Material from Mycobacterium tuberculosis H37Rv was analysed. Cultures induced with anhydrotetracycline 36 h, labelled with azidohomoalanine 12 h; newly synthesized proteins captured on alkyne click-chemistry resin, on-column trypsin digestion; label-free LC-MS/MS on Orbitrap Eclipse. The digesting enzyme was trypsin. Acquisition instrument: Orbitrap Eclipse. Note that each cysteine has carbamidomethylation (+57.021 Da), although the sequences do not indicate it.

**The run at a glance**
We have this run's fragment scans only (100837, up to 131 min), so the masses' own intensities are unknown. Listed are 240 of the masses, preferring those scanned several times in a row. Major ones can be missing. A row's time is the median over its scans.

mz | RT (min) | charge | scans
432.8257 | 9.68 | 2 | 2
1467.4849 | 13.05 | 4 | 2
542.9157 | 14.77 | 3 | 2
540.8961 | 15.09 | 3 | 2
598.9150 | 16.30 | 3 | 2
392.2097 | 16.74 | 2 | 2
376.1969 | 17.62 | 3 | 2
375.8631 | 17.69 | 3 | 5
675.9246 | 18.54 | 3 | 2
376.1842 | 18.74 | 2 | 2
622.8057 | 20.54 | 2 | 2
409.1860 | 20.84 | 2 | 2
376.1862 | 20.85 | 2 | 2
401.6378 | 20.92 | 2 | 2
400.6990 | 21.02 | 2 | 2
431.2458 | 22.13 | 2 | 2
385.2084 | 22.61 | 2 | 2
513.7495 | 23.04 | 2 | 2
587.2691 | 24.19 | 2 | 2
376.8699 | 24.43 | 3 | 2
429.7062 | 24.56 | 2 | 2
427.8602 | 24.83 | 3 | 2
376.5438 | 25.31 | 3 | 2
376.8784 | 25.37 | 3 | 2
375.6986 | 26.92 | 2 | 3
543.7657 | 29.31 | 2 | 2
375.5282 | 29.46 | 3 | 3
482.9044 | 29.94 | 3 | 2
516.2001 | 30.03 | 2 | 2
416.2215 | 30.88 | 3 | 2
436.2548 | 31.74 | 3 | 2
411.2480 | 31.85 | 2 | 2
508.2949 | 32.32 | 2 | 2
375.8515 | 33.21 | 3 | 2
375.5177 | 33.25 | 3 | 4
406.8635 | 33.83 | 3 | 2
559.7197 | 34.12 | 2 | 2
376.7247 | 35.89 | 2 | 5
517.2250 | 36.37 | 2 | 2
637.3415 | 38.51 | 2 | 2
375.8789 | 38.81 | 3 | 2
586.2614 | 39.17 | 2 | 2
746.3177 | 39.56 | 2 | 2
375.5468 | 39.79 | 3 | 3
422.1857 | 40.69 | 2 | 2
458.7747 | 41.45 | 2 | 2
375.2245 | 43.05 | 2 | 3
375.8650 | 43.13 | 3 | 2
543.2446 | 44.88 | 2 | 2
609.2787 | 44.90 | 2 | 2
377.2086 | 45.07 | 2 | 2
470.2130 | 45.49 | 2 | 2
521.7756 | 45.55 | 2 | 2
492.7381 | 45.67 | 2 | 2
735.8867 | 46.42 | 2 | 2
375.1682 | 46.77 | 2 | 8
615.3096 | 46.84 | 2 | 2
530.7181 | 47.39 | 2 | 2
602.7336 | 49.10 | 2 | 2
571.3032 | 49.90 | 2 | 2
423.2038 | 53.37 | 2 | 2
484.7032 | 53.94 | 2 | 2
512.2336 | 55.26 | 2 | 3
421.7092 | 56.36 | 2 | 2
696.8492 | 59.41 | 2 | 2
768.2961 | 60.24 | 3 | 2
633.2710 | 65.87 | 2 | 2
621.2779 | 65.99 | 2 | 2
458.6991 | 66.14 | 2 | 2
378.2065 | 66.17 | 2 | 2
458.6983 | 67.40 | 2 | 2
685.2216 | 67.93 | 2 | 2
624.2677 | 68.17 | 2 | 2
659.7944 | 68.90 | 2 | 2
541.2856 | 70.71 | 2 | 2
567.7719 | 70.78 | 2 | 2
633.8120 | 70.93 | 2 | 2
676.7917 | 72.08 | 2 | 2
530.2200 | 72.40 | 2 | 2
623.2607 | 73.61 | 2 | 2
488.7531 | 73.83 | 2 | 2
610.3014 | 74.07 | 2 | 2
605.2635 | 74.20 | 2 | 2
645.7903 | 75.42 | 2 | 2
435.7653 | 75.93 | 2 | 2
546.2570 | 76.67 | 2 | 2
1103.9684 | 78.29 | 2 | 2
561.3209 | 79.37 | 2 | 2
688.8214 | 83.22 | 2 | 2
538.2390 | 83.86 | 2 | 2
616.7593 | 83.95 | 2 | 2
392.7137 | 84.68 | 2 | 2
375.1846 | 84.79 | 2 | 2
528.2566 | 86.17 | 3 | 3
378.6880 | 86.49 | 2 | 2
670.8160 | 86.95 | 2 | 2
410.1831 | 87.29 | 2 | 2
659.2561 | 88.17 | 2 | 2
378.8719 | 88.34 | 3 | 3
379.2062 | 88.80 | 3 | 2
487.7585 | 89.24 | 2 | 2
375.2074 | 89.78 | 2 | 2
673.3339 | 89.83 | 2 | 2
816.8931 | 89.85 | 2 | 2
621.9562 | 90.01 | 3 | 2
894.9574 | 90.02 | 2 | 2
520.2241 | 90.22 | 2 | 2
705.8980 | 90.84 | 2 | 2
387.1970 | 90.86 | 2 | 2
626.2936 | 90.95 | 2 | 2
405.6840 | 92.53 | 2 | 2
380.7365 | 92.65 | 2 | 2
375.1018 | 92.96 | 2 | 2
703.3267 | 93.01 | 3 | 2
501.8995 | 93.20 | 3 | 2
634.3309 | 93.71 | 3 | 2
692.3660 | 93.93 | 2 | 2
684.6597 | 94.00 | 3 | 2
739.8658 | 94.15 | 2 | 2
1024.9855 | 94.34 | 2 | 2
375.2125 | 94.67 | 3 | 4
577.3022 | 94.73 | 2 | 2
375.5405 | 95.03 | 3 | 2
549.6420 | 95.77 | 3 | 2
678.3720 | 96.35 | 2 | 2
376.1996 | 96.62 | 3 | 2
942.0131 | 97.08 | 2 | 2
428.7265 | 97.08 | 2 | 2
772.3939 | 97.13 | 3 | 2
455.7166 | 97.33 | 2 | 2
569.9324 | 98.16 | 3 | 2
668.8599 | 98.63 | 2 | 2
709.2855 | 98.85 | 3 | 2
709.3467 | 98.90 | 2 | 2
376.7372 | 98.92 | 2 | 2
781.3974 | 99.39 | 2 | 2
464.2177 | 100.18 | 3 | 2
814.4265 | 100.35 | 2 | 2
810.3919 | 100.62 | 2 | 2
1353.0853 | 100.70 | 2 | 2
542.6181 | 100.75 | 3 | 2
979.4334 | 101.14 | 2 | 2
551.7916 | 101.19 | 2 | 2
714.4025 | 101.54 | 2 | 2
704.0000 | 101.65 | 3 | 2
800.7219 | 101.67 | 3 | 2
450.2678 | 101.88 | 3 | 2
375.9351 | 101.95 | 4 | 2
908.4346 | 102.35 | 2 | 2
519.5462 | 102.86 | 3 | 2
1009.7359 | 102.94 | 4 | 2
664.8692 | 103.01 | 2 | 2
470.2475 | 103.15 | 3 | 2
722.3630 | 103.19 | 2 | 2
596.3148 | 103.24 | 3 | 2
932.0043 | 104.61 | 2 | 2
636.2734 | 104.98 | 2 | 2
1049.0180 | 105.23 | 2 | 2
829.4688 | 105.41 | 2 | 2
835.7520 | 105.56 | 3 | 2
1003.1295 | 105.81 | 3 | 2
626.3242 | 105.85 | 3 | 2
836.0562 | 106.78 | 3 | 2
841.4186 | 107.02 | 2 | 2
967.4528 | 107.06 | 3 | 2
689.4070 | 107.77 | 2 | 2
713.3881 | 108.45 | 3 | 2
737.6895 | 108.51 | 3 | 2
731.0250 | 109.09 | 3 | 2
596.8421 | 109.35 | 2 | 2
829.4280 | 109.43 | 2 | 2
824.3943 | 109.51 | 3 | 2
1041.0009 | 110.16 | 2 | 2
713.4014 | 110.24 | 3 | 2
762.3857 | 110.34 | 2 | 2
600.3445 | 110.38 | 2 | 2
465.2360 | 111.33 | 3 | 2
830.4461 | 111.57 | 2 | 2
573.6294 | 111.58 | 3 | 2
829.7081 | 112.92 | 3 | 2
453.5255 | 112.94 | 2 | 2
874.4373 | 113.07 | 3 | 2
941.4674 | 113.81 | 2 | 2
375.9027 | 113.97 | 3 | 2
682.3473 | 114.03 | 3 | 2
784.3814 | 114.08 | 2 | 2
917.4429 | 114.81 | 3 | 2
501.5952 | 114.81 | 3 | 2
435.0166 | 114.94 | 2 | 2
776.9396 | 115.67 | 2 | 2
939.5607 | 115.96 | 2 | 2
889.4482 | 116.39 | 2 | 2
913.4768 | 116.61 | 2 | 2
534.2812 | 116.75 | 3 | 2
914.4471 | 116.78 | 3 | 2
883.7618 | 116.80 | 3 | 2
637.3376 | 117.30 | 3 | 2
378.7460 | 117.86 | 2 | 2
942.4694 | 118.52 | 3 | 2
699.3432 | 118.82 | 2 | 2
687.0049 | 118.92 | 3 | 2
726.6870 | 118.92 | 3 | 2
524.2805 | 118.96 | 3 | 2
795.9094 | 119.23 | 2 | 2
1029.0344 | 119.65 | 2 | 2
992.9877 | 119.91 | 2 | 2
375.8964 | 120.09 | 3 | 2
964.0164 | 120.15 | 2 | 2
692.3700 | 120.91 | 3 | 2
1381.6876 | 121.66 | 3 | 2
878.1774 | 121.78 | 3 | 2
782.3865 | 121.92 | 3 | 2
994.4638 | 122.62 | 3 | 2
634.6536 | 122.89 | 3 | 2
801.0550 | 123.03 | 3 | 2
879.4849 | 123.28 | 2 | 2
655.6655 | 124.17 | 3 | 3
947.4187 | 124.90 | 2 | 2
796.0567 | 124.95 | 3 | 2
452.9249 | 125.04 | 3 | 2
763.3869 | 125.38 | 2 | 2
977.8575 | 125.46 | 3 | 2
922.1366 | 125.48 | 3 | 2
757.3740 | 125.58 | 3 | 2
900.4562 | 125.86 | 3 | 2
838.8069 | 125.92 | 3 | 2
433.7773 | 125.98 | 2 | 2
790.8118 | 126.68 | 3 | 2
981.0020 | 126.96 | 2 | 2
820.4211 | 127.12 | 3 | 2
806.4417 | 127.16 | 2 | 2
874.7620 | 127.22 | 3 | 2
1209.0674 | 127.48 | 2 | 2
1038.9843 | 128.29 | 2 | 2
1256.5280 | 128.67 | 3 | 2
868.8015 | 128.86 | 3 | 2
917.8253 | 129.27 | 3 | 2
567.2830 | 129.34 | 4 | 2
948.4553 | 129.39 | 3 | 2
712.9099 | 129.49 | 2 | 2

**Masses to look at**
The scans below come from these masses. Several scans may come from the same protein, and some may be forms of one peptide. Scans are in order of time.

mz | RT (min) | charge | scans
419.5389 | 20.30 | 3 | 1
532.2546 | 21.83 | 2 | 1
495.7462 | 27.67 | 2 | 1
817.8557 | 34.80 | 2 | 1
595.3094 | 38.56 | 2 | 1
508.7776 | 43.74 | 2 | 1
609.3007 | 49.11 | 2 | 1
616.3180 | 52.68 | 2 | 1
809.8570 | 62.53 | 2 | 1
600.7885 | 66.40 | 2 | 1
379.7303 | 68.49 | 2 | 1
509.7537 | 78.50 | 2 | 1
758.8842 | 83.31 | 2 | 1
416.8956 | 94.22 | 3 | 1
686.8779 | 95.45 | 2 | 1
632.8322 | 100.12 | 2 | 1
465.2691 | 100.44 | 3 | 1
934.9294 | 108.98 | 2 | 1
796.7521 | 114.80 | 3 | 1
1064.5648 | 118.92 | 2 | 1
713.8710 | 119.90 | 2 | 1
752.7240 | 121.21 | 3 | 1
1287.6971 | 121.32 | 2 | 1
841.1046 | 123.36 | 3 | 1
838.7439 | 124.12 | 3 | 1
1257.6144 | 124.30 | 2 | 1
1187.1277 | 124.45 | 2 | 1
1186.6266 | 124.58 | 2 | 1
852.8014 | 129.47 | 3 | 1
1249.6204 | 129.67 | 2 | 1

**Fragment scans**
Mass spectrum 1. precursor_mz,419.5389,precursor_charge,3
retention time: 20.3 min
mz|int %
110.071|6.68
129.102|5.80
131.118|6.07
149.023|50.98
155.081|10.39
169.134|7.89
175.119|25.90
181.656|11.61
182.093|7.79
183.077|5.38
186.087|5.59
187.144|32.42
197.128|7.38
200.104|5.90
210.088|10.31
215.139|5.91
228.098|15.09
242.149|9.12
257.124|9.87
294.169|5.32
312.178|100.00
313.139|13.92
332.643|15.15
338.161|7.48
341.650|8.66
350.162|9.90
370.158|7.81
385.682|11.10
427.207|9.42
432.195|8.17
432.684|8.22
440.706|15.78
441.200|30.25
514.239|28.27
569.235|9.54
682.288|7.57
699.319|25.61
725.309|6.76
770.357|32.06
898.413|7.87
Rank 1: GSTLQAGQSDHR
Probability: 0.99
Lower-ranked matches: nothing close
Peak assignments:
- y1 +R, 175.12
- y2 +H, 312.18
- y3 +D, 427.21
- y4 +S, 514.24
- y6 +GQ, 699.32
- y6++, 350.16
- y7 +A, 770.36
- y7++, 385.68
- y8 +Q, 898.41
- y2-H2O, 294.17
- y5-NH3++, 313.14
- y6-NH3, 682.29
- y6-NH3++, 341.65
- y8-H2O++, 440.71
- y8-NH3++, 441.20
- b3-H2O, 228.10
- int GQ, 186.09
- int TL-CO, 187.14
- int TL-H2O, 197.13
- int QA, 200.10
- int TL, 215.14
- int LQ, 242.15
- int QAG, 257.12
- H immonium, 110.07

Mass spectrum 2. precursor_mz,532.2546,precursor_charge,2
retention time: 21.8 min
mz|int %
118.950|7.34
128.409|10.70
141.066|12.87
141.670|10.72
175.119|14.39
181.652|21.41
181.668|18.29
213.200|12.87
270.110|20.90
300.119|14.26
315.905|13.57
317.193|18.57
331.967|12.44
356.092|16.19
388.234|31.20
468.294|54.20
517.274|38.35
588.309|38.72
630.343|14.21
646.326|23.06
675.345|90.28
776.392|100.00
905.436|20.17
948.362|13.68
Rank 1: ASETSAEAAAR
Probability: 0.99
Lower-ranked matches: nothing close
Peak assignments:
- y1 +R, 175.12
- y3 +AA, 317.19
- y4 +A, 388.23
- y5 +E, 517.27
- y6 +A, 588.31
- y7 +S, 675.35
- y8 +T, 776.39
- y9 +E, 905.44
- b2-H2O, 141.07
- b3-H2O, 270.11

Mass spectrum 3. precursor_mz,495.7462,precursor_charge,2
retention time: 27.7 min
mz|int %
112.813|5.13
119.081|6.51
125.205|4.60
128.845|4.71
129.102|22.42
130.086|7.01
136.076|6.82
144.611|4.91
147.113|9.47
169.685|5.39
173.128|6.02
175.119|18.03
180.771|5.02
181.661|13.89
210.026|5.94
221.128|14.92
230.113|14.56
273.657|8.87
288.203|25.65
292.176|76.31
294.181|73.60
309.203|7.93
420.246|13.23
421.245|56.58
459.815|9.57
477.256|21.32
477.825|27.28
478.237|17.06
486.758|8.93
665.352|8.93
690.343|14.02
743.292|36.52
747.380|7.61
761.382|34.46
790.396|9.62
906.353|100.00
Rank 1: TQAADTDIR
Probability: 0.90
Lower-ranked matches: nothing close
Peak assignments:
- y1 +R, 175.12
- y2 +I, 288.20
- y6, 690.34
- y7 +A, 761.38
- b2 +TQ, 230.11

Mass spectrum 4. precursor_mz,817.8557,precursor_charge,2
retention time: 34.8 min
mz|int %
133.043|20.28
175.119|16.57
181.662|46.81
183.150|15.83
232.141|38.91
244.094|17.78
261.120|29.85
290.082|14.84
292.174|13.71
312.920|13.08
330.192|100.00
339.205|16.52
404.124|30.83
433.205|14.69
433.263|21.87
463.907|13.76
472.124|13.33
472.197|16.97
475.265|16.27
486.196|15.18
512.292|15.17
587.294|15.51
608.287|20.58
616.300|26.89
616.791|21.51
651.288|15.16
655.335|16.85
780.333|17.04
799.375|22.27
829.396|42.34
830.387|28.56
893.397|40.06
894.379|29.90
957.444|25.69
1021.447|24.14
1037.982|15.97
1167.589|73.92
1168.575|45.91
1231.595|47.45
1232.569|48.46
Rank 1: GGECPLQNQAM[Oxidation]SNGR
Probability: 0.99
Lower-ranked matches: nothing close
Peak assignments:
- y1 +R, 175.12
- y2 +G, 232.14
- y6, 651.29
- y8 +NQ, 893.40
- y9 +Q, 1021.45
- y11 +PL, 1231.60
- y11++, 616.30
- b3 +GGE, 244.09
- b4 +C, 404.12
- y6-CH4SO, 587.29
- y8-CH4SO, 829.40
- y11-CH4SO, 1167.59
- y14-H2O++, 780.33
- int PLQ, 339.21
- C(cam) immonium, 133.04

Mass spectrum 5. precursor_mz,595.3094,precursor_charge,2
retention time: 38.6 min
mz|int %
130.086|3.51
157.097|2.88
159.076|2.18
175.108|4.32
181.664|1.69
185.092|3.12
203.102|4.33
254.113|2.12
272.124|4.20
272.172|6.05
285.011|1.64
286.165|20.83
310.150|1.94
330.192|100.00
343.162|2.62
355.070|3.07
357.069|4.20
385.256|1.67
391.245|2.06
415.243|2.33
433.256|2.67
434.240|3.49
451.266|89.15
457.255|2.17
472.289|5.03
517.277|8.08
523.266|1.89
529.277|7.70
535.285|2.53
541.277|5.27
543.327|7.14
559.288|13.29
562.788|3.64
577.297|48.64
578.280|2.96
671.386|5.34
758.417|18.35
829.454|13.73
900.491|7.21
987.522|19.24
Rank 1: TTSAASQASLPR
Probability: 0.90
Lower-ranked matches: nothing close
Peak assignments:
- y2 +PR, 272.17
- y3 +L, 385.26
- y4 +S, 472.29
- y5 +A, 543.33
- y6 +Q, 671.39
- y7 +S, 758.42
- y8 +A, 829.45
- y9 +A, 900.49
- y10 +S, 987.52
- b2 +TT, 203.10
- b2-H2O, 185.09
- b3-H2O, 272.12
- b4-H2O, 343.16
- a2, 175.11

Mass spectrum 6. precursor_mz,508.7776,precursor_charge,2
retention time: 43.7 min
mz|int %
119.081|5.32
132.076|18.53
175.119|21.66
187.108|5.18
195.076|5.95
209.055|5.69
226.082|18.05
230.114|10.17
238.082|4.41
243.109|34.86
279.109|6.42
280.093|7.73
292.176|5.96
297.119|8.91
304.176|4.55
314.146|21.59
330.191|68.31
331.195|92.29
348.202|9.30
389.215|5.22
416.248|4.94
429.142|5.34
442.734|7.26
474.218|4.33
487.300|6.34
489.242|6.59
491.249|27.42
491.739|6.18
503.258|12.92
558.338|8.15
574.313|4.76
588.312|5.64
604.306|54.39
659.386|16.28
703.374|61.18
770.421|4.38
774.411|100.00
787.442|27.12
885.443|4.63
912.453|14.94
Rank 1: TQQTAIQAR
Probability: 0.99
Lower-ranked matches: nothing close
Peak assignments:
- y1 +R, 175.12
- y4 +IQA, 487.30
- y5 +A, 558.34
- y6 +T, 659.39
- y6++, 330.19
- y7 +Q, 787.44
- b2 +TQ, 230.11
- y7-NH3, 770.42
Probable co-eluting peptide: NQAVTNVDR/2 at m/z 508.76, with b2 243.11, b3 314.15, y3 389.22, y4 503.26, y5 604.31, y6 703.37, y7 774.41

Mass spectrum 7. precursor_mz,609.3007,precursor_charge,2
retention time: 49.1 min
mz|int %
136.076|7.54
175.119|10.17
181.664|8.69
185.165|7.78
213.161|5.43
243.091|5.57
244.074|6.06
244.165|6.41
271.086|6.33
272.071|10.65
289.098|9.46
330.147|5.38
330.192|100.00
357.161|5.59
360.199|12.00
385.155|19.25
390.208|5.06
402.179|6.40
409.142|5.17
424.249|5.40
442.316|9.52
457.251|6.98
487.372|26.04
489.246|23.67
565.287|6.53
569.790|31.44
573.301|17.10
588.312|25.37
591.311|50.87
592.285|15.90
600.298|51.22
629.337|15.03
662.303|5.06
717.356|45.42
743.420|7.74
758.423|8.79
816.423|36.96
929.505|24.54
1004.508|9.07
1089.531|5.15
Rank 1: QCLVEVEGQR
Probability: 0.99
Lower-ranked matches: nothing close
Peak assignments:
- y1 +R, 175.12
- y3 +GQ, 360.20
- y4 +E, 489.25
- y5 +V, 588.31
- y6 +E, 717.36
- y7 +V, 816.42
- y8 +L, 929.51
- y9 +C, 1089.53
- b2 +QC, 289.10
- b3 +L, 402.18
- b2-H2O, 271.09
- b2-NH3, 272.07
- b3-NH3, 385.16
- prec-H2O++, 600.30
- int LV-CO, 185.17
- int LV, 213.16

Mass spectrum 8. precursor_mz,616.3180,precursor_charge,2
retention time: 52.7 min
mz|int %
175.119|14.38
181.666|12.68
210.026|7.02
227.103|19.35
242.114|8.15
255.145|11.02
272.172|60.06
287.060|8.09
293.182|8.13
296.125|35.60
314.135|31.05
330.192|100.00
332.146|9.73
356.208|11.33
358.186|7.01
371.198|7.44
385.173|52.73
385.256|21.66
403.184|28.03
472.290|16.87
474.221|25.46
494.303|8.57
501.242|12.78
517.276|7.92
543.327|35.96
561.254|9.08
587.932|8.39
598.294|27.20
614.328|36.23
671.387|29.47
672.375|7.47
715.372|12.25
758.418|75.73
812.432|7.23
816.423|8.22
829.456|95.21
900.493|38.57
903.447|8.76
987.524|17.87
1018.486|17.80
Compared with scan 5, the neutral mass is about 42.02 Da heavier. The peaks in common include that scan's y3, y4, y5, y6, y7, y8, y9 and y10.
Rank 1: [Acetyl]-TTSAASQASLPR
Probability: 0.99
Lower-ranked matches: nothing close
Peak assignments:
- y1 +R, 175.12
- y2 +P, 272.17
- y3 +L, 385.26
- y4 +S, 472.29
- y5 +A, 543.33
- y6 +Q, 671.39
- y7 +S, 758.42
- y8 +A, 829.46
- y9 +A, 900.49
- y10 +S, 987.52
- b3 +[Acetyl]-TTS, 332.15
- b4 +A, 403.18
- b5 +A, 474.22
- b6 +S, 561.25
- y2-NH3, 255.15
- y7-NH3++, 371.20
- y8-NH3, 812.43
- b2-H2O, 227.10
- b3-H2O, 314.14
- b4-H2O, 385.17

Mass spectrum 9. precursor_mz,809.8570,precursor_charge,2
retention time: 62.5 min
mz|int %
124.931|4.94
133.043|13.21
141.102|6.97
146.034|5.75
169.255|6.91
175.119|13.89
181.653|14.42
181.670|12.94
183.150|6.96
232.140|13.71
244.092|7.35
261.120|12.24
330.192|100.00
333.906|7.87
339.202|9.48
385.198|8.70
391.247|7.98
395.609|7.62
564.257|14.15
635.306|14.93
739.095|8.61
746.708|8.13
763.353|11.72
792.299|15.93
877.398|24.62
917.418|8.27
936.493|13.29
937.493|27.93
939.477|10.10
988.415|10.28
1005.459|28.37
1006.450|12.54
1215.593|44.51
Against scan 4, this peptide measures about 16.00 Da lighter. The peaks in common include that scan's b3, y1 and y2. Moved by the same mass: that scan's y8 to 877.40, y9 to 1005.46, y11 to 1215.59.
Rank 1: GGECPLQNQAMSNGR
Probability: 0.99
Lower-ranked matches: nothing close
Peak assignments:
- y1 +R, 175.12
- y2 +G, 232.14
- y5 +MSN, 564.26
- y7 +QA, 763.35
- y8 +N, 877.40
- y9 +Q, 1005.46
- y11 +PL, 1215.59
- b3 +GGE, 244.09
- y9-NH3, 988.42
- int PLQ, 339.20
- C(cam) immonium, 133.04

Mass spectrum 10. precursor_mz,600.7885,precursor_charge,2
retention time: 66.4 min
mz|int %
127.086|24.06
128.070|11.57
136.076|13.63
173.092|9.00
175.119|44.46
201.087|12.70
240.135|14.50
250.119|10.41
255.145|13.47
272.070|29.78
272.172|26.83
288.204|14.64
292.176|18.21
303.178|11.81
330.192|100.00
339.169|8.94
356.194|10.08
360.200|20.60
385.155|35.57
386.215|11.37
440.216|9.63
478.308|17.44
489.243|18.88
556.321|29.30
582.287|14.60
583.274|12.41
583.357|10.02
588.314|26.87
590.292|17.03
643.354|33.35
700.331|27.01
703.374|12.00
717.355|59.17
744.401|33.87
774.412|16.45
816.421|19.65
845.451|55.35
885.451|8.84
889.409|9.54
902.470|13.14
Compared with scan 7, the neutral mass is about 17.02 Da lighter. Shared peaks include that scan's y1, y3, y4, y5, y6 and y7. Shifted by that mass: that scan's b2 to 272.07, b3 to 385.16.
Rank 1: [Gln->pyro-Glu]-QCLVEVEGQR
Probability: 0.99
Lower-ranked matches: nothing close
Peak assignments:
- y1 +R, 175.12
- y2 +Q, 303.18
- y3 +G, 360.20
- y4 +E, 489.24
- y5 +V, 588.31
- y6 +E, 717.36
- y7 +V, 816.42
- b2 +[Gln->pyro-Glu]-QC, 272.07
- b3 +L, 385.16
- y6-NH3, 700.33
Probable co-eluting peptide: AEVQAIATDGAR/2 at m/z 601.31, with b2 201.09, y6 590.29, y7 703.37, y8 774.41, y9 902.47

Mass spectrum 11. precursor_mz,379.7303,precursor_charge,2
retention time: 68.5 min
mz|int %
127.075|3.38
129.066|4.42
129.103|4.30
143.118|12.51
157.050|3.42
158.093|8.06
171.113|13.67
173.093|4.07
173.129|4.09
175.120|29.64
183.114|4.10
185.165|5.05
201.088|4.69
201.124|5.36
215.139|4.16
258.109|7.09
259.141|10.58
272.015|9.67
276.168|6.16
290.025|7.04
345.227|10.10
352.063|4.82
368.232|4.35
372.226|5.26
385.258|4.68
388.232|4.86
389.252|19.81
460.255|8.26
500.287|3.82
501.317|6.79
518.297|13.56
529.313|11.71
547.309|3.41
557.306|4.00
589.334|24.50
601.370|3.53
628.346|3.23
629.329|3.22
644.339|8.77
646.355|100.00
Rank 1: TGVLVGGR
Probability: 0.90
Lower-ranked matches: nothing close
Peak assignments:
- y1 +R, 175.12
- y4 +VGG, 388.23
- y5 +L, 501.32
- y1-NH3, 158.09
Probable co-eluting peptide: LSPDGLR/2 at m/z 379.21, with b2 201.12, y3 345.23, y4 460.26, y5 557.31, y6 644.34

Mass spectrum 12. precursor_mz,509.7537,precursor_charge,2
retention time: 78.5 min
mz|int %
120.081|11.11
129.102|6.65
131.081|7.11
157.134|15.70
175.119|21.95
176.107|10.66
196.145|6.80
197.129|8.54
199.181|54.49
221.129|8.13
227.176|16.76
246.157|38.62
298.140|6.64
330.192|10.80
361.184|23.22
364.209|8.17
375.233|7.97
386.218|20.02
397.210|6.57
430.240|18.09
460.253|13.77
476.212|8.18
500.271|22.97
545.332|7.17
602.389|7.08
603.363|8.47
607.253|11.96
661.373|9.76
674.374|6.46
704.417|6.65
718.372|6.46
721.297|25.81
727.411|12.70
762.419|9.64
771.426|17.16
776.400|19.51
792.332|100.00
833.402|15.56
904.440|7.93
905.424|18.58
Rank 1: LLANMDDAR
Probability: 0.99
Lower-ranked matches: nothing close
Peak assignments:
- y1 +R, 175.12
- y2 +A, 246.16
- y3 +D, 361.18
- y4 +D, 476.21
- y5 +M, 607.25
- y6 +N, 721.30
- y7 +A, 792.33
- y8 +L, 905.42
- b2 +LL, 227.18
- a2, 199.18

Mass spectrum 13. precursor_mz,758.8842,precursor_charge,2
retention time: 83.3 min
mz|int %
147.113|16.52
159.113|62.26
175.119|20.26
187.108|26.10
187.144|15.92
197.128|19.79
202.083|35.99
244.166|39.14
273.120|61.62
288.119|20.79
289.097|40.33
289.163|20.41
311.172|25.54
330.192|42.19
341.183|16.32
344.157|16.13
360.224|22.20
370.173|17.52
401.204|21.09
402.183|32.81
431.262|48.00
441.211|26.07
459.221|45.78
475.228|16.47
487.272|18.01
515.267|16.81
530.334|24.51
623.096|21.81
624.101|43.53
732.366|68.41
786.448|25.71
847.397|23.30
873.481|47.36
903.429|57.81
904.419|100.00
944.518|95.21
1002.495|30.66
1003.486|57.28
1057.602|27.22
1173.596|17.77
Rank 1: LTEGLVGN[Deamidated]GSIGEGGR
Probability: 0.98
Lower-ranked matches: nothing close
Peak assignments:
- y1 +R, 175.12
- y3 +GG, 289.16
- y5 +GE, 475.23
- y8 +GSI, 732.37
- y9 +N[Deamidated], 847.40
- y10 +G, 904.42
- y11 +V, 1003.49
- y13 +GL, 1173.60
- b4, 401.20
- b2-H2O, 197.13
- a2, 187.14
- int TEG, 288.12

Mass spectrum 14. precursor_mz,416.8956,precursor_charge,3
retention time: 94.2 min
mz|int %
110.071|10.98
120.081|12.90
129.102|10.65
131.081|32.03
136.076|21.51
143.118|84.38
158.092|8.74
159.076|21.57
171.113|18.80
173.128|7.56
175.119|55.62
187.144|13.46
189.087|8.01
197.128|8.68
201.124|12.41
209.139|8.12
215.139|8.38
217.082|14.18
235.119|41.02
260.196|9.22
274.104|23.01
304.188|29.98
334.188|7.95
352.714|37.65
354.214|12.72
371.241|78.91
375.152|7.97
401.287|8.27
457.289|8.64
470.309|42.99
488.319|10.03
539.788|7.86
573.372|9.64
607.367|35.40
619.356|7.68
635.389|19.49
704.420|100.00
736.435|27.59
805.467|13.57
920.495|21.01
Rank 1: AVSADTPHVPVR
Probability: 0.99
Lower-ranked matches: nothing close
Peak assignments:
- y1 +R, 175.12
- y3 +PV, 371.24
- y4 +V, 470.31
- y5 +H, 607.37
- y5++, 304.19
- y6 +P, 704.42
- y6++, 352.71
- y7 +T, 805.47
- y8 +D, 920.50
- y10++ +SA, 539.79
- b2 +AV, 171.11
- y1-NH3, 158.09
- y3-NH3, 354.21
- a2, 143.12
- int SA-CO, 131.08
- int SA, 159.08
- int DT-CO, 189.09
- int VP, 197.13
- int DT, 217.08
- int PH, 235.12
- int SAD, 274.10
- int PHV, 334.19
- int SADT, 375.15
- H immonium, 110.07

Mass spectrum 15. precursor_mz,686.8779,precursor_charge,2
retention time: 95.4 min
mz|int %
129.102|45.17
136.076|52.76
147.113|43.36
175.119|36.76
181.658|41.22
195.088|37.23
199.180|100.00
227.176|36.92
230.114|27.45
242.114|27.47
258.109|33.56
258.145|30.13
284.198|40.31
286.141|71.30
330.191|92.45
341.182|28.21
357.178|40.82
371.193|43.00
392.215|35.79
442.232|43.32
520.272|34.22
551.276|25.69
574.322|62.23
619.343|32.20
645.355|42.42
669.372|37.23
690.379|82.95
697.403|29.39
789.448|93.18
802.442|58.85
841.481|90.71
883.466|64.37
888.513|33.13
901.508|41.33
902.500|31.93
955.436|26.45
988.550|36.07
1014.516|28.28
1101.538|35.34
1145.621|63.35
Rank 1: ADVVFPVAPTTQK
Probability: 0.99
Lower-ranked matches: nothing close
Peak assignments:
- y1 +K, 147.11
- y5, 574.32
- y6 +A, 645.36
- y8 +PV, 841.48
- y9 +F, 988.55
- b3 +ADV, 286.14
- y1-H2O, 129.10
- a3, 258.15
- int APTT, 371.19
Probable co-eluting peptide: LLGAEVVAVQTGSK/2 at m/z 686.40, with b2 227.18, b3 284.20, y4 392.22, y5 520.27, y6 619.34, y7 690.38, y8 789.45, y9 888.51, y12 1145.62

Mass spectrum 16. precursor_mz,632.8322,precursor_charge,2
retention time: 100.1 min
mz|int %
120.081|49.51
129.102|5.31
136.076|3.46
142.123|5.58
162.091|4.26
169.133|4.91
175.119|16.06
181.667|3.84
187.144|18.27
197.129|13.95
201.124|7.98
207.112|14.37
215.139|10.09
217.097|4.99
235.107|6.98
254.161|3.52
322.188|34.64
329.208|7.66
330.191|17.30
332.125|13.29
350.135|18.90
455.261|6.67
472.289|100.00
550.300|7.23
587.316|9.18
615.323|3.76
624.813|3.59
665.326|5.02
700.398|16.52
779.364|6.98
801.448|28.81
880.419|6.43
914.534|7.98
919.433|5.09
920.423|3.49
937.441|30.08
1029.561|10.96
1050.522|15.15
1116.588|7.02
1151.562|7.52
Rank 1: ITLGTNDIDFR
Probability: 0.99
Lower-ranked matches: nothing close
Peak assignments:
- y1 +R, 175.12
- y2 +F, 322.19
- y4 +ID, 550.30
- y5 +D, 665.33
- y6 +N, 779.36
- y7 +T, 880.42
- y8 +G, 937.44
- y9 +L, 1050.52
- y10 +T, 1151.56
- b2 +IT, 215.14
- y8-H2O, 919.43
- y8-NH3, 920.42
- b2-H2O, 197.13
- a2, 187.14
- F immonium, 120.08
Probable co-eluting peptide: FSDLTLDPVTR/2 at m/z 632.33, with b2 235.11, b3 350.14, y4 472.29, y5 587.32, y6 700.40, y7 801.45, y8 914.53, y9 1029.56, y10 1116.59

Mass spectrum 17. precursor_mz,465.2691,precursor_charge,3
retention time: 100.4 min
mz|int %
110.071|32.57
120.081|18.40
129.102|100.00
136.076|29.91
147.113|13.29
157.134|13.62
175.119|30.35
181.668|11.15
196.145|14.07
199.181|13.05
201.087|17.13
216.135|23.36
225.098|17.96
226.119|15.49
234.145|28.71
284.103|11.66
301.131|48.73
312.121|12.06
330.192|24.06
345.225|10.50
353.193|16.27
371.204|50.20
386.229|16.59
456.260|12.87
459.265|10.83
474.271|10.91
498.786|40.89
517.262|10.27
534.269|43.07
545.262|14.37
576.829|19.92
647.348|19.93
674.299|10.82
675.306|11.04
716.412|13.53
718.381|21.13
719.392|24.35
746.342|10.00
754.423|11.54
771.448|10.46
Rank 1: QLGVPQPETLRR
Probability: 0.90
Lower-ranked matches: nothing close
Peak assignments:
- y1 +R, 175.12
- y6, 771.45
- y6++, 386.23
- y8++ +PQ, 498.79
- y10++ +GV, 576.83
- y6-NH3, 754.42
- prec-H2O+++, 459.27

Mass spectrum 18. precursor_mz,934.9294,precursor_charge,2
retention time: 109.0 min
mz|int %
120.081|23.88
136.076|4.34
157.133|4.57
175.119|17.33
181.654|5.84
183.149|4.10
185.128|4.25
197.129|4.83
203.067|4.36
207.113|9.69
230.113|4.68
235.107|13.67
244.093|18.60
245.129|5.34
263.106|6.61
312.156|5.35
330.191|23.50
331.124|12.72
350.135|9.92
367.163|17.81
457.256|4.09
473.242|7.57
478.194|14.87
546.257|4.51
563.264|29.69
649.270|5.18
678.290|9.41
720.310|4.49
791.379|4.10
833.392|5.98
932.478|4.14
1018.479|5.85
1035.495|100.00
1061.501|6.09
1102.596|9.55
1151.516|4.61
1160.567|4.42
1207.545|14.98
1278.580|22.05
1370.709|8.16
Rank 1: FSDQIAGDPFIDMQER
Probability: 0.99
Lower-ranked matches: nothing close
Peak assignments:
- y1 +R, 175.12
- y4 +MQE, 563.26
- y5 +D, 678.29
- y6 +I, 791.38
- y8 +PF, 1035.50
- y10 +GD, 1207.55
- y11 +A, 1278.58
- b2 +FS, 235.11
- b3 +D, 350.14
- b4 +Q, 478.19
- a2, 207.11
- int IA-CO, 157.13
- int IA, 185.13
- int SD, 203.07
- int DQ, 244.09
- int PF, 245.13
- int SDQ, 331.12
- int DPFI, 473.24
- F immonium, 120.08

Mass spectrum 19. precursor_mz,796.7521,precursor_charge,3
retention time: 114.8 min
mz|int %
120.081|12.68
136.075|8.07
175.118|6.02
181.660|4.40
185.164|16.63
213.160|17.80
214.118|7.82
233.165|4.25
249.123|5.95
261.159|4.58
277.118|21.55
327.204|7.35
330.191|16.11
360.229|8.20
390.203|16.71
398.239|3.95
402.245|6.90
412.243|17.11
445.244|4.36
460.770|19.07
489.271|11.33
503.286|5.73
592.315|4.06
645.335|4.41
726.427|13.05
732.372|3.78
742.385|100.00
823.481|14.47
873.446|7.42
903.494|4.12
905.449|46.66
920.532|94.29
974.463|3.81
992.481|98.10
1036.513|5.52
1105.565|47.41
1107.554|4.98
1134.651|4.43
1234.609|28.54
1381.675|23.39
Rank 1: AAALAFEQAYAM[Oxidation]TLPPPVVAANR
Probability: 0.99
Lower-ranked matches: nothing close
Peak assignments:
- y1 +R, 175.12
- y7, 726.43
- y8 +P, 823.48
- y8++, 412.24
- y9 +P, 920.53
- y9++, 460.77
- y11 +TL, 1134.65
- b3 +AAA, 214.12
- b4 +L, 327.20
- b5 +A, 398.24
- b9, 873.45
- b10 +Y, 1036.51
- b11 +A, 1107.55
- y9-NH3, 903.49
- F immonium, 120.08
- Y immonium, 136.08
Probable co-eluting peptide: VLFELSYPNEGVAR/2 at m/z 797.42, with b2 213.16, b3 360.23, y4 402.25, b4 489.27, y6 645.34, y7 742.39, y8 905.45, y9 992.48, y10 1105.57, y11 1234.61, y12 1381.68

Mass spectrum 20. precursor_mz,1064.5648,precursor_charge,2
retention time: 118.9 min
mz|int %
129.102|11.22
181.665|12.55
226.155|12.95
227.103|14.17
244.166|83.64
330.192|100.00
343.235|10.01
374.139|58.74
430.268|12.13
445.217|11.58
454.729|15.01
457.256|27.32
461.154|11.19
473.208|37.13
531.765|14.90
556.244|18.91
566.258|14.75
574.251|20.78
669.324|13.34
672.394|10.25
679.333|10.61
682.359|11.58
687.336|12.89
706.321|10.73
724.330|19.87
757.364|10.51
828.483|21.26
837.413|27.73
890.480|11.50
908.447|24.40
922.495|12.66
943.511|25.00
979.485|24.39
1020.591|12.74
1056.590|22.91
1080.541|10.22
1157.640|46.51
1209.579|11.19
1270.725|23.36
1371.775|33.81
Rank 1: VGQPEM[Oxidation]VTLTIDGVEISVPK
Probability: 0.99
Lower-ranked matches: nothing close
Peak assignments:
- y2 +PK, 244.17
- y3 +V, 343.24
- y4 +S, 430.27
- y6 +EI, 672.39
- y8 +GV, 828.48
- y9 +D, 943.51
- y10 +I, 1056.59
- y11 +T, 1157.64
- y12 +L, 1270.73
- y13 +T, 1371.78
- y17++, 922.50
- b7, 757.36
- y2-H2O, 226.16
- a2, 129.10
- int PEM[Oxidation], 374.14
- int PEM[Oxidation]V, 473.21
- int PEM[Oxidation]VT, 574.25
- int PEM[Oxidation]VTL, 687.34
Probable co-eluting peptide: HEDLASALAATELTEDDLVD/2 at m/z 1064.50, with b5 566.26, b7 724.33, b8 837.41, b9 908.45, b10 979.49, b11 1080.54, b12 1209.58

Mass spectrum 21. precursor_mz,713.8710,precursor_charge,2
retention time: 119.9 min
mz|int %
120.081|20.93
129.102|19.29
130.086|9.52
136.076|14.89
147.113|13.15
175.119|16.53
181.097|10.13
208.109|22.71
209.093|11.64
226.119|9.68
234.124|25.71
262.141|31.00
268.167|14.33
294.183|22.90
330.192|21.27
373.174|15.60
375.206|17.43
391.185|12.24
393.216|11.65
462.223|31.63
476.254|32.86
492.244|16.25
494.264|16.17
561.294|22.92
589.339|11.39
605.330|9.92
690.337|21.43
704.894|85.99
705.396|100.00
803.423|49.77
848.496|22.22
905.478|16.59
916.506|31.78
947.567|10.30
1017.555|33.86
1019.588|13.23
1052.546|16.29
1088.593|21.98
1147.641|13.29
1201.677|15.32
Rank 1: NFLFSNVIGSNSK
Probability: 0.90
Lower-ranked matches: nothing close
Peak assignments:
- y1 +K, 147.11
- y5, 492.24
- y6 +I, 605.33
- y9 +SNV, 905.48
- y10 +F, 1052.55
- b3 +NFL, 375.21
- y1-H2O, 129.10
- y1-NH3, 130.09
- a2, 234.12
- F immonium, 120.08
Probable co-eluting peptide: QPIATILEVAEDK/2 at m/z 713.89, with b2 226.12, y2 262.14, y3 391.19, y4 462.22, y5 561.29, y6 690.34, y7 803.42, y8 916.51, y9 1017.56, y10 1088.59, y11 1201.68

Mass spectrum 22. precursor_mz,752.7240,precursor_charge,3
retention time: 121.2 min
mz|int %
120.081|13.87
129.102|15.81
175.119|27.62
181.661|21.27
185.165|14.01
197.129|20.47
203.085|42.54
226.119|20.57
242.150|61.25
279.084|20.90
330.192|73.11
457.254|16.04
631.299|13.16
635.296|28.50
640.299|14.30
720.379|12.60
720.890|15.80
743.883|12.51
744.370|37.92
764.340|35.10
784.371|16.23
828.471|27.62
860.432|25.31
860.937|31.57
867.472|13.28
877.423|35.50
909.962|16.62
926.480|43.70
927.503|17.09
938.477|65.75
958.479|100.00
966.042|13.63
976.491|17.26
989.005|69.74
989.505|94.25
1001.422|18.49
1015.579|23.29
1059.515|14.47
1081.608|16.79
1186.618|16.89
Rank 1: GALVPTSW[Trp->Kynurenin]SHAM[Oxidation]AVAAQGLAAAR
Probability: 0.35
Lower-ranked matches: nothing close
Peak assignments:
- y1 +R, 175.12
- y9, 828.47
- y19++, 958.48
- b3 +GAL, 242.15
- y12-CH4SO, 1081.61
- y19-CH4SO++, 926.48

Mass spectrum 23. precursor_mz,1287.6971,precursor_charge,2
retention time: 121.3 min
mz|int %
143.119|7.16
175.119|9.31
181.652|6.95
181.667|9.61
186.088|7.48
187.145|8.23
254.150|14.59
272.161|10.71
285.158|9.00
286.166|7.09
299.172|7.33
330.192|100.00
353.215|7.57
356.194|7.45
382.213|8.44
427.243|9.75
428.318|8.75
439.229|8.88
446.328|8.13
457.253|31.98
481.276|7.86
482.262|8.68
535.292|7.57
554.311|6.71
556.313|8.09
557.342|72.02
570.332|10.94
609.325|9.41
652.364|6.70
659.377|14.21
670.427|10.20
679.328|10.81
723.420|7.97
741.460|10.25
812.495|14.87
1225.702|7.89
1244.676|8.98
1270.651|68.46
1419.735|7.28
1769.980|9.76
Rank 1: GITINAVAPGFIETQM[Oxidation]TAAIPLATR picked at isotope +2
Probability: 0.85
Lower-ranked matches: nothing close
Peak assignments:
- y1 +R, 175.12
- y5, 557.34
- y6 +I, 670.43
- y7 +A, 741.46
- y8 +A, 812.50
- b3 +GIT, 272.16
- b6 +INA, 570.33
- b3-H2O, 254.15
- b5-H2O, 481.28
- b5-NH3, 482.26
- b7-NH3, 652.36
- a2, 143.12
- int NAV, 285.16
- int INA, 299.17
- int NAVA, 356.19

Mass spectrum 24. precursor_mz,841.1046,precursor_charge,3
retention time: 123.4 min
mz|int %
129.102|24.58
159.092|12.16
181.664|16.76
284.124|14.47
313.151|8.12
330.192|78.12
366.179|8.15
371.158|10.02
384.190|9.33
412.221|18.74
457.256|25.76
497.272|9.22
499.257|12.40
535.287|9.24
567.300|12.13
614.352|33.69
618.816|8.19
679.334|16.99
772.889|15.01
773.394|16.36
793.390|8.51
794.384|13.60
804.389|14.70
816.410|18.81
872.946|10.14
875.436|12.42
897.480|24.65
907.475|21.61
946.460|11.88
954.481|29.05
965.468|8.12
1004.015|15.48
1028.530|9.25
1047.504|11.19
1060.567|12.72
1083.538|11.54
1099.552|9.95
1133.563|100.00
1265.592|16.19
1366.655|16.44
Rank 1: GATTALVYLSPDAKPAATGLESTMR
Probability: 0.90
Lower-ranked matches: nothing close
Peak assignments:
- y7, 793.39
- y9 +AT, 965.47
- y11 +PA, 1133.56
- y15++, 772.89
- y16++ +S, 816.41
- y17++ +L, 872.95
- y18++ +Y, 954.48
- y19++ +V, 1004.02
- y20++ +L, 1060.57
- b7, 614.35
- b4-H2O, 313.15
- b5-H2O, 384.19
- b6-H2O, 497.27
- int PDA, 284.12
- int SPDA, 371.16
- int PDAK, 412.22
- y15++ isotope, 773.39

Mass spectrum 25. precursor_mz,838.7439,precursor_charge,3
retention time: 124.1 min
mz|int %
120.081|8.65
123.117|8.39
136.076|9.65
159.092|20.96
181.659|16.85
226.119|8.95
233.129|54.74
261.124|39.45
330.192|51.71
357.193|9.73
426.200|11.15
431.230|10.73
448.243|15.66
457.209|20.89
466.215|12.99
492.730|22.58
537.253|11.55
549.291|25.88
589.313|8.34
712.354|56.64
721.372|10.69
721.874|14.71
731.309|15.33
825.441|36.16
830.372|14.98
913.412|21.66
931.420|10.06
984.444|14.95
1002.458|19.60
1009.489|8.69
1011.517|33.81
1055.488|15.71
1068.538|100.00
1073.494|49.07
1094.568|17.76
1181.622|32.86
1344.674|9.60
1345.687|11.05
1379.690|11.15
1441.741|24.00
Rank 1: GPAAESM[Oxidation]AVTAAPYIGWLYTTAEK
Probability: 0.98
Lower-ranked matches: nothing close
Peak assignments:
- y4, 448.24
- y5 +T, 549.29
- y6 +Y, 712.35
- y7 +L, 825.44
- y8 +W, 1011.52
- y9 +G, 1068.54
- y10 +I, 1181.62
- y11 +Y, 1344.67
- y12 +P, 1441.74
- y12++, 721.37
- b3 +GPA, 226.12
- b5 +AE, 426.20
- b8 +SM[Oxidation]A, 731.31
- b9 +V, 830.37
- b10 +T, 931.42
- b11 +A, 1002.46
- b12 +A, 1073.49
- b10-H2O, 913.41
- b11-H2O, 984.44
- b12-H2O, 1055.49
- int PY-CO, 233.13
- int PY, 261.12
- int IGW, 357.19
- int PYIG, 431.23
- Y immonium, 136.08
- W immonium, 159.09
- y12++ isotope, 721.87
- y11 isotope, 1345.69

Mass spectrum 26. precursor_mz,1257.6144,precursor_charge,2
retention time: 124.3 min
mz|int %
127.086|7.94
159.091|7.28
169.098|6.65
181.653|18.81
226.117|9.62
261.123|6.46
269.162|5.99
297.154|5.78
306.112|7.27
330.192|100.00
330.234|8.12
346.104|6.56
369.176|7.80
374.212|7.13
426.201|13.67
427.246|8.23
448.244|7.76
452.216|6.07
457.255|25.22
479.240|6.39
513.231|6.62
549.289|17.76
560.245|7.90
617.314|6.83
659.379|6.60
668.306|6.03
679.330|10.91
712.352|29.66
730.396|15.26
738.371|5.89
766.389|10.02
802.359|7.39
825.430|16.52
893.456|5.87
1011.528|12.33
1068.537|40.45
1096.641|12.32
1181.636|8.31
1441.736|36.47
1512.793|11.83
Same neutral mass as scan 25, in a different charge state and at about the same time. Recurring here: that scan's y4, y5, y6, y7, y8, y9, y10 and y12.
Rank 1: GPAAESM[Oxidation]AVTAAPYIGWLYTTAEK
Probability: 0.99
Lower-ranked matches: nothing close
Peak assignments:
- y4, 448.24
- y5 +T, 549.29
- y6 +Y, 712.35
- y7 +L, 825.43
- y8 +W, 1011.53
- y9 +G, 1068.54
- y10 +I, 1181.64
- y12 +PY, 1441.74
- y13 +A, 1512.79
- b3 +GPA, 226.12
- b4 +A, 297.15
- b5 +E, 426.20
- b6 +S, 513.23
- a2, 127.09
- a4, 269.16
- int PA, 169.10
- int PY, 261.12
- int SM[Oxidation]A, 306.11
- int PAAE, 369.18
- int PYIGWL, 730.40
- W immonium, 159.09

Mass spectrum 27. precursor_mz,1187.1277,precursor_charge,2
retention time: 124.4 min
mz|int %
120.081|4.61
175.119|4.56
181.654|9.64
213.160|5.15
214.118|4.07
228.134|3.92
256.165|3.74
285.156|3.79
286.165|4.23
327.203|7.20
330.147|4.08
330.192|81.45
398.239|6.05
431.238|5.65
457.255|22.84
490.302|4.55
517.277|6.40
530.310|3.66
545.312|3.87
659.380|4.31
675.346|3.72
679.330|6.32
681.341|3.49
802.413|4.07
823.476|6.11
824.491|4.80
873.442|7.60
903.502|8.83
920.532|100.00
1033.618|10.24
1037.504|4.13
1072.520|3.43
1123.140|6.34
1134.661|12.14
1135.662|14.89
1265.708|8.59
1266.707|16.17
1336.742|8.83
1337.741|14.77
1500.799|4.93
Rank 1: AAALAFEQAYAMTLPPPVVAANR picked at isotope +1
Probability: 0.99
Lower-ranked matches: nothing close
Peak assignments:
- y1 +R, 175.12
- y4 +AAN, 431.24
- y5 +V, 530.31
- y8 +PPV, 823.48
- y9 +P, 920.53
- y10 +L, 1033.62
- y11 +T, 1134.66
- y12 +M, 1265.71
- y13 +A, 1336.74
- b3 +AAA, 214.12
- b4 +L, 327.20
- b5 +A, 398.24
- b6 +F, 545.31
- b8 +EQ, 802.41
- b9 +A, 873.44
- y9-NH3, 903.50
- int AAL, 256.17
- int PPPVV, 490.30
- F immonium, 120.08
- y11 isotope, 1135.66
- y12 isotope, 1266.71
- y13 isotope, 1337.74

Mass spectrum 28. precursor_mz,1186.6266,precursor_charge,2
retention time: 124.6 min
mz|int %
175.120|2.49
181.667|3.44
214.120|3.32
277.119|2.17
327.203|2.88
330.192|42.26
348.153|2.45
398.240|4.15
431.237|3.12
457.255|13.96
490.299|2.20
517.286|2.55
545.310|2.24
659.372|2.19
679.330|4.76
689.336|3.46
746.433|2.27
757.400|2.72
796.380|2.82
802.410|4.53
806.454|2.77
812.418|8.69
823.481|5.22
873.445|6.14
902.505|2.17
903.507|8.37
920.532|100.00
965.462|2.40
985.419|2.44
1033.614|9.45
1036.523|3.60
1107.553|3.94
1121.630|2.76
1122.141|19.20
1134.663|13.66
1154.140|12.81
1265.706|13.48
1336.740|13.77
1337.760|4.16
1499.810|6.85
Relative to scan 19, this peptide measures about 16.00 Da lighter. The peaks in common include that scan's b4, b5, b9, b11, y1, y8, y9 and y11.
Rank 1: AAALAFEQAYAMTLPPPVVAANR
Probability: 0.99
Lower-ranked matches: nothing close
Peak assignments:
- y1 +R, 175.12
- y4 +AAN, 431.24
- y8, 823.48
- y9 +P, 920.53
- y10 +L, 1033.61
- y11 +T, 1134.66
- y12 +M, 1265.71
- y13 +A, 1336.74
- y14 +Y, 1499.81
- b3 +AAA, 214.12
- b4 +L, 327.20
- b5 +A, 398.24
- b6 +F, 545.31
- b8 +EQ, 802.41
- b9 +A, 873.45
- b11 +YA, 1107.55
- y8-NH3, 806.45
- y9-NH3, 903.51
- int FE, 277.12
- int AFE, 348.15

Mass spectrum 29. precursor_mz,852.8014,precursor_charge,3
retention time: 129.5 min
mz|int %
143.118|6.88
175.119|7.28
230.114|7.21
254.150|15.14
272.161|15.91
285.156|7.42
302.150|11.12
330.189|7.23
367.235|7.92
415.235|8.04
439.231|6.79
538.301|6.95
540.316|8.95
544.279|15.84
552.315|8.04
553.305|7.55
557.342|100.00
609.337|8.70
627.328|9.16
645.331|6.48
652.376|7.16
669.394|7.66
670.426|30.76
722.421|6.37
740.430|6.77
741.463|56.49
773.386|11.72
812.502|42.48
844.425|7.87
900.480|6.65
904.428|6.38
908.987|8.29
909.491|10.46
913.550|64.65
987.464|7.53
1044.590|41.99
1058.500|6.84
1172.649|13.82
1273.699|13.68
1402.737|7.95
Rank 1: GITINAVAPGFIETQMTAAIPLATR
Probability: 0.99
Lower-ranked matches: nothing close
Peak assignments:
- y1 +R, 175.12
- y5, 557.34
- y6 +I, 670.43
- y7 +A, 741.46
- y8 +A, 812.50
- y9 +T, 913.55
- y10 +M, 1044.59
- y11 +Q, 1172.65
- y12 +T, 1273.70
- y13 +E, 1402.74
- y17++, 908.99
- b3 +GIT, 272.16
- b7, 669.39
- b8 +A, 740.43
- y5-NH3, 540.32
- y17-NH3++, 900.48
- b3-H2O, 254.15
- b4-H2O, 367.24
- b6-H2O, 552.32
- b6-NH3, 553.31
- b8-H2O, 722.42
- a2, 143.12
- int TQ, 230.11
- int NAV, 285.16
- int PGF, 302.15
- int PGFI, 415.24
- int PGFIE, 544.28
- y17++ isotope, 909.49

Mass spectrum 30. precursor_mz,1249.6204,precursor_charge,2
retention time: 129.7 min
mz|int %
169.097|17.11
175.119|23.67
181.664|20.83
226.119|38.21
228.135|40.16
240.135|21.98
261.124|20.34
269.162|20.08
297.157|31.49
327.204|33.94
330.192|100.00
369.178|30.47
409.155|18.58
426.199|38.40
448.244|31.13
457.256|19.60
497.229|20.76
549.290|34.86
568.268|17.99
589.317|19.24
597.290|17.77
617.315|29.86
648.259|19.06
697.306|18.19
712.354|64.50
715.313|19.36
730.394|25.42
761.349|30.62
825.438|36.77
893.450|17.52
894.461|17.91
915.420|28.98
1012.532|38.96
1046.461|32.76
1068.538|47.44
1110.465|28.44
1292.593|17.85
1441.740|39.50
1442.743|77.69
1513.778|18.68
Against scan 25, the neutral mass is about 15.98 Da lighter. Shared peaks include that scan's b3, b5, y4, y5, y6, y7, y9 and y12. Moved by the same mass: scan 25's b8 to 715.31, b10 to 915.42.
Rank 1: GPAAESMAVTAAPYIGWLYTTAEK
Probability: 0.90
Lower-ranked matches: nothing close
Peak assignments:
- y4, 448.24
- y5 +T, 549.29
- y6 +Y, 712.35
- y7 +L, 825.44
- y9 +GW, 1068.54
- y12 +PYI, 1441.74
- b3 +GPA, 226.12
- b4 +A, 297.16
- b5 +E, 426.20
- b8 +SMA, 715.31
- b10 +VT, 915.42
- b8-H2O, 697.31
- a4, 269.16
- int PAA, 240.14
- int PAAE, 369.18
- int PYIGW, 617.32
- int PYIGWL, 730.39

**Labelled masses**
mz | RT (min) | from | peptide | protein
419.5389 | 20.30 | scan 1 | GSTLQAGQSDHR | nuoG
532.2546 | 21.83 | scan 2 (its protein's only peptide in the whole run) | ASETSAEAAAR | PPE3 (rests on one peptide)
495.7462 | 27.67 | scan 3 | TQAADTDIR | nuoG
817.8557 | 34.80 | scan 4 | GGECPLQNQAM[Oxidation]SNGR | nuoG
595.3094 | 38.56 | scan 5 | TTSAASQASLPR | ethR
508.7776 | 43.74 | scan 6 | TQQTAIQAR | PPE51
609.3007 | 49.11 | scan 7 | QCLVEVEGQR | nuoG
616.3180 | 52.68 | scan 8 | [Acetyl]-TTSAASQASLPR | ethR
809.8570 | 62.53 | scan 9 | GGECPLQNQAMSNGR | nuoG
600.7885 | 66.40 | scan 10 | [Gln->pyro-Glu]-QCLVEVEGQR | nuoG
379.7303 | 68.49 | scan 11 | TGVLVGGR | nuoG
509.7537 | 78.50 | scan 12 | LLANMDDAR | fabG4
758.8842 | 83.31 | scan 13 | LTEGLVGN[Deamidated]GSIGEGGR | fabG4
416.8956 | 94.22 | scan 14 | AVSADTPHVPVR | folP1
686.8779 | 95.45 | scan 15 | ADVVFPVAPTTQK | nuoG
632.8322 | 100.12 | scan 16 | ITLGTNDIDFR | nuoG
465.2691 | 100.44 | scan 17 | QLGVPQPETLRR | fabG4
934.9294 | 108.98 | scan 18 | FSDQIAGDPFIDMQER | nuoG
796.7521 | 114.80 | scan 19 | AAALAFEQAYAM[Oxidation]TLPPPVVAANR | PPE51
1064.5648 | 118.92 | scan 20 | VGQPEM[Oxidation]VTLTIDGVEISVPK | nuoG
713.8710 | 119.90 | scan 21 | NFLFSNVIGSNSK | Rv3193c
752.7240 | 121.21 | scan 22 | GALVPTSW[Trp->Kynurenin]SHAM[Oxidation]AVAAQGLAAAR (only a guess) | nuoG, if the peptide is right
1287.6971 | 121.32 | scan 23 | GITINAVAPGFIETQM[Oxidation]TAAIPLATR picked at isotope +2 | fabG4
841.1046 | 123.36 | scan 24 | GATTALVYLSPDAKPAATGLESTMR | fabG4
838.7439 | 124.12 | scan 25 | GPAAESM[Oxidation]AVTAAPYIGWLYTTAEK | PPE51
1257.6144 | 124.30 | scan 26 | GPAAESM[Oxidation]AVTAAPYIGWLYTTAEK | PPE51
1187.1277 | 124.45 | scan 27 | AAALAFEQAYAMTLPPPVVAANR picked at isotope +1 | PPE51
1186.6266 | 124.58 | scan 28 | AAALAFEQAYAMTLPPPVVAANR | PPE51
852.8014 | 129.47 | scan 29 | GITINAVAPGFIETQMTAAIPLATR | fabG4
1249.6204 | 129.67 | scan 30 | GPAAESMAVTAAPYIGWLYTTAEK | PPE51

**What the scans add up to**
- Scans 1, 3, 4, 7, 9, 10, 11, 15, 16, 18 and 20: 9 peptides of NADH-quinone oxidoreductase subunit G (nuoG, P9WIV9). These scans cover residues 2-30, 62-71, 121-135, 173-188, 329-336, 351-361, 609-621 and 641-652 of its 806 residues. Scan 22 may belong here too.
- Scans 6, 19, 25, 26, 27, 28 and 30: 3 peptides of Transporter PPE51 (PPE51, P9WHY3). These scans cover residues 59-114 of its 380 residues.
- Scans 12, 13, 17, 23, 24 and 29: 5 peptides of 3-oxoacyl-[acyl-carrier-protein] reductase [NADH] (fabG4, I6Y778). These scans cover residues 25-36, 155-179, 303-311, 326-341 and 382-406 of its 454 residues.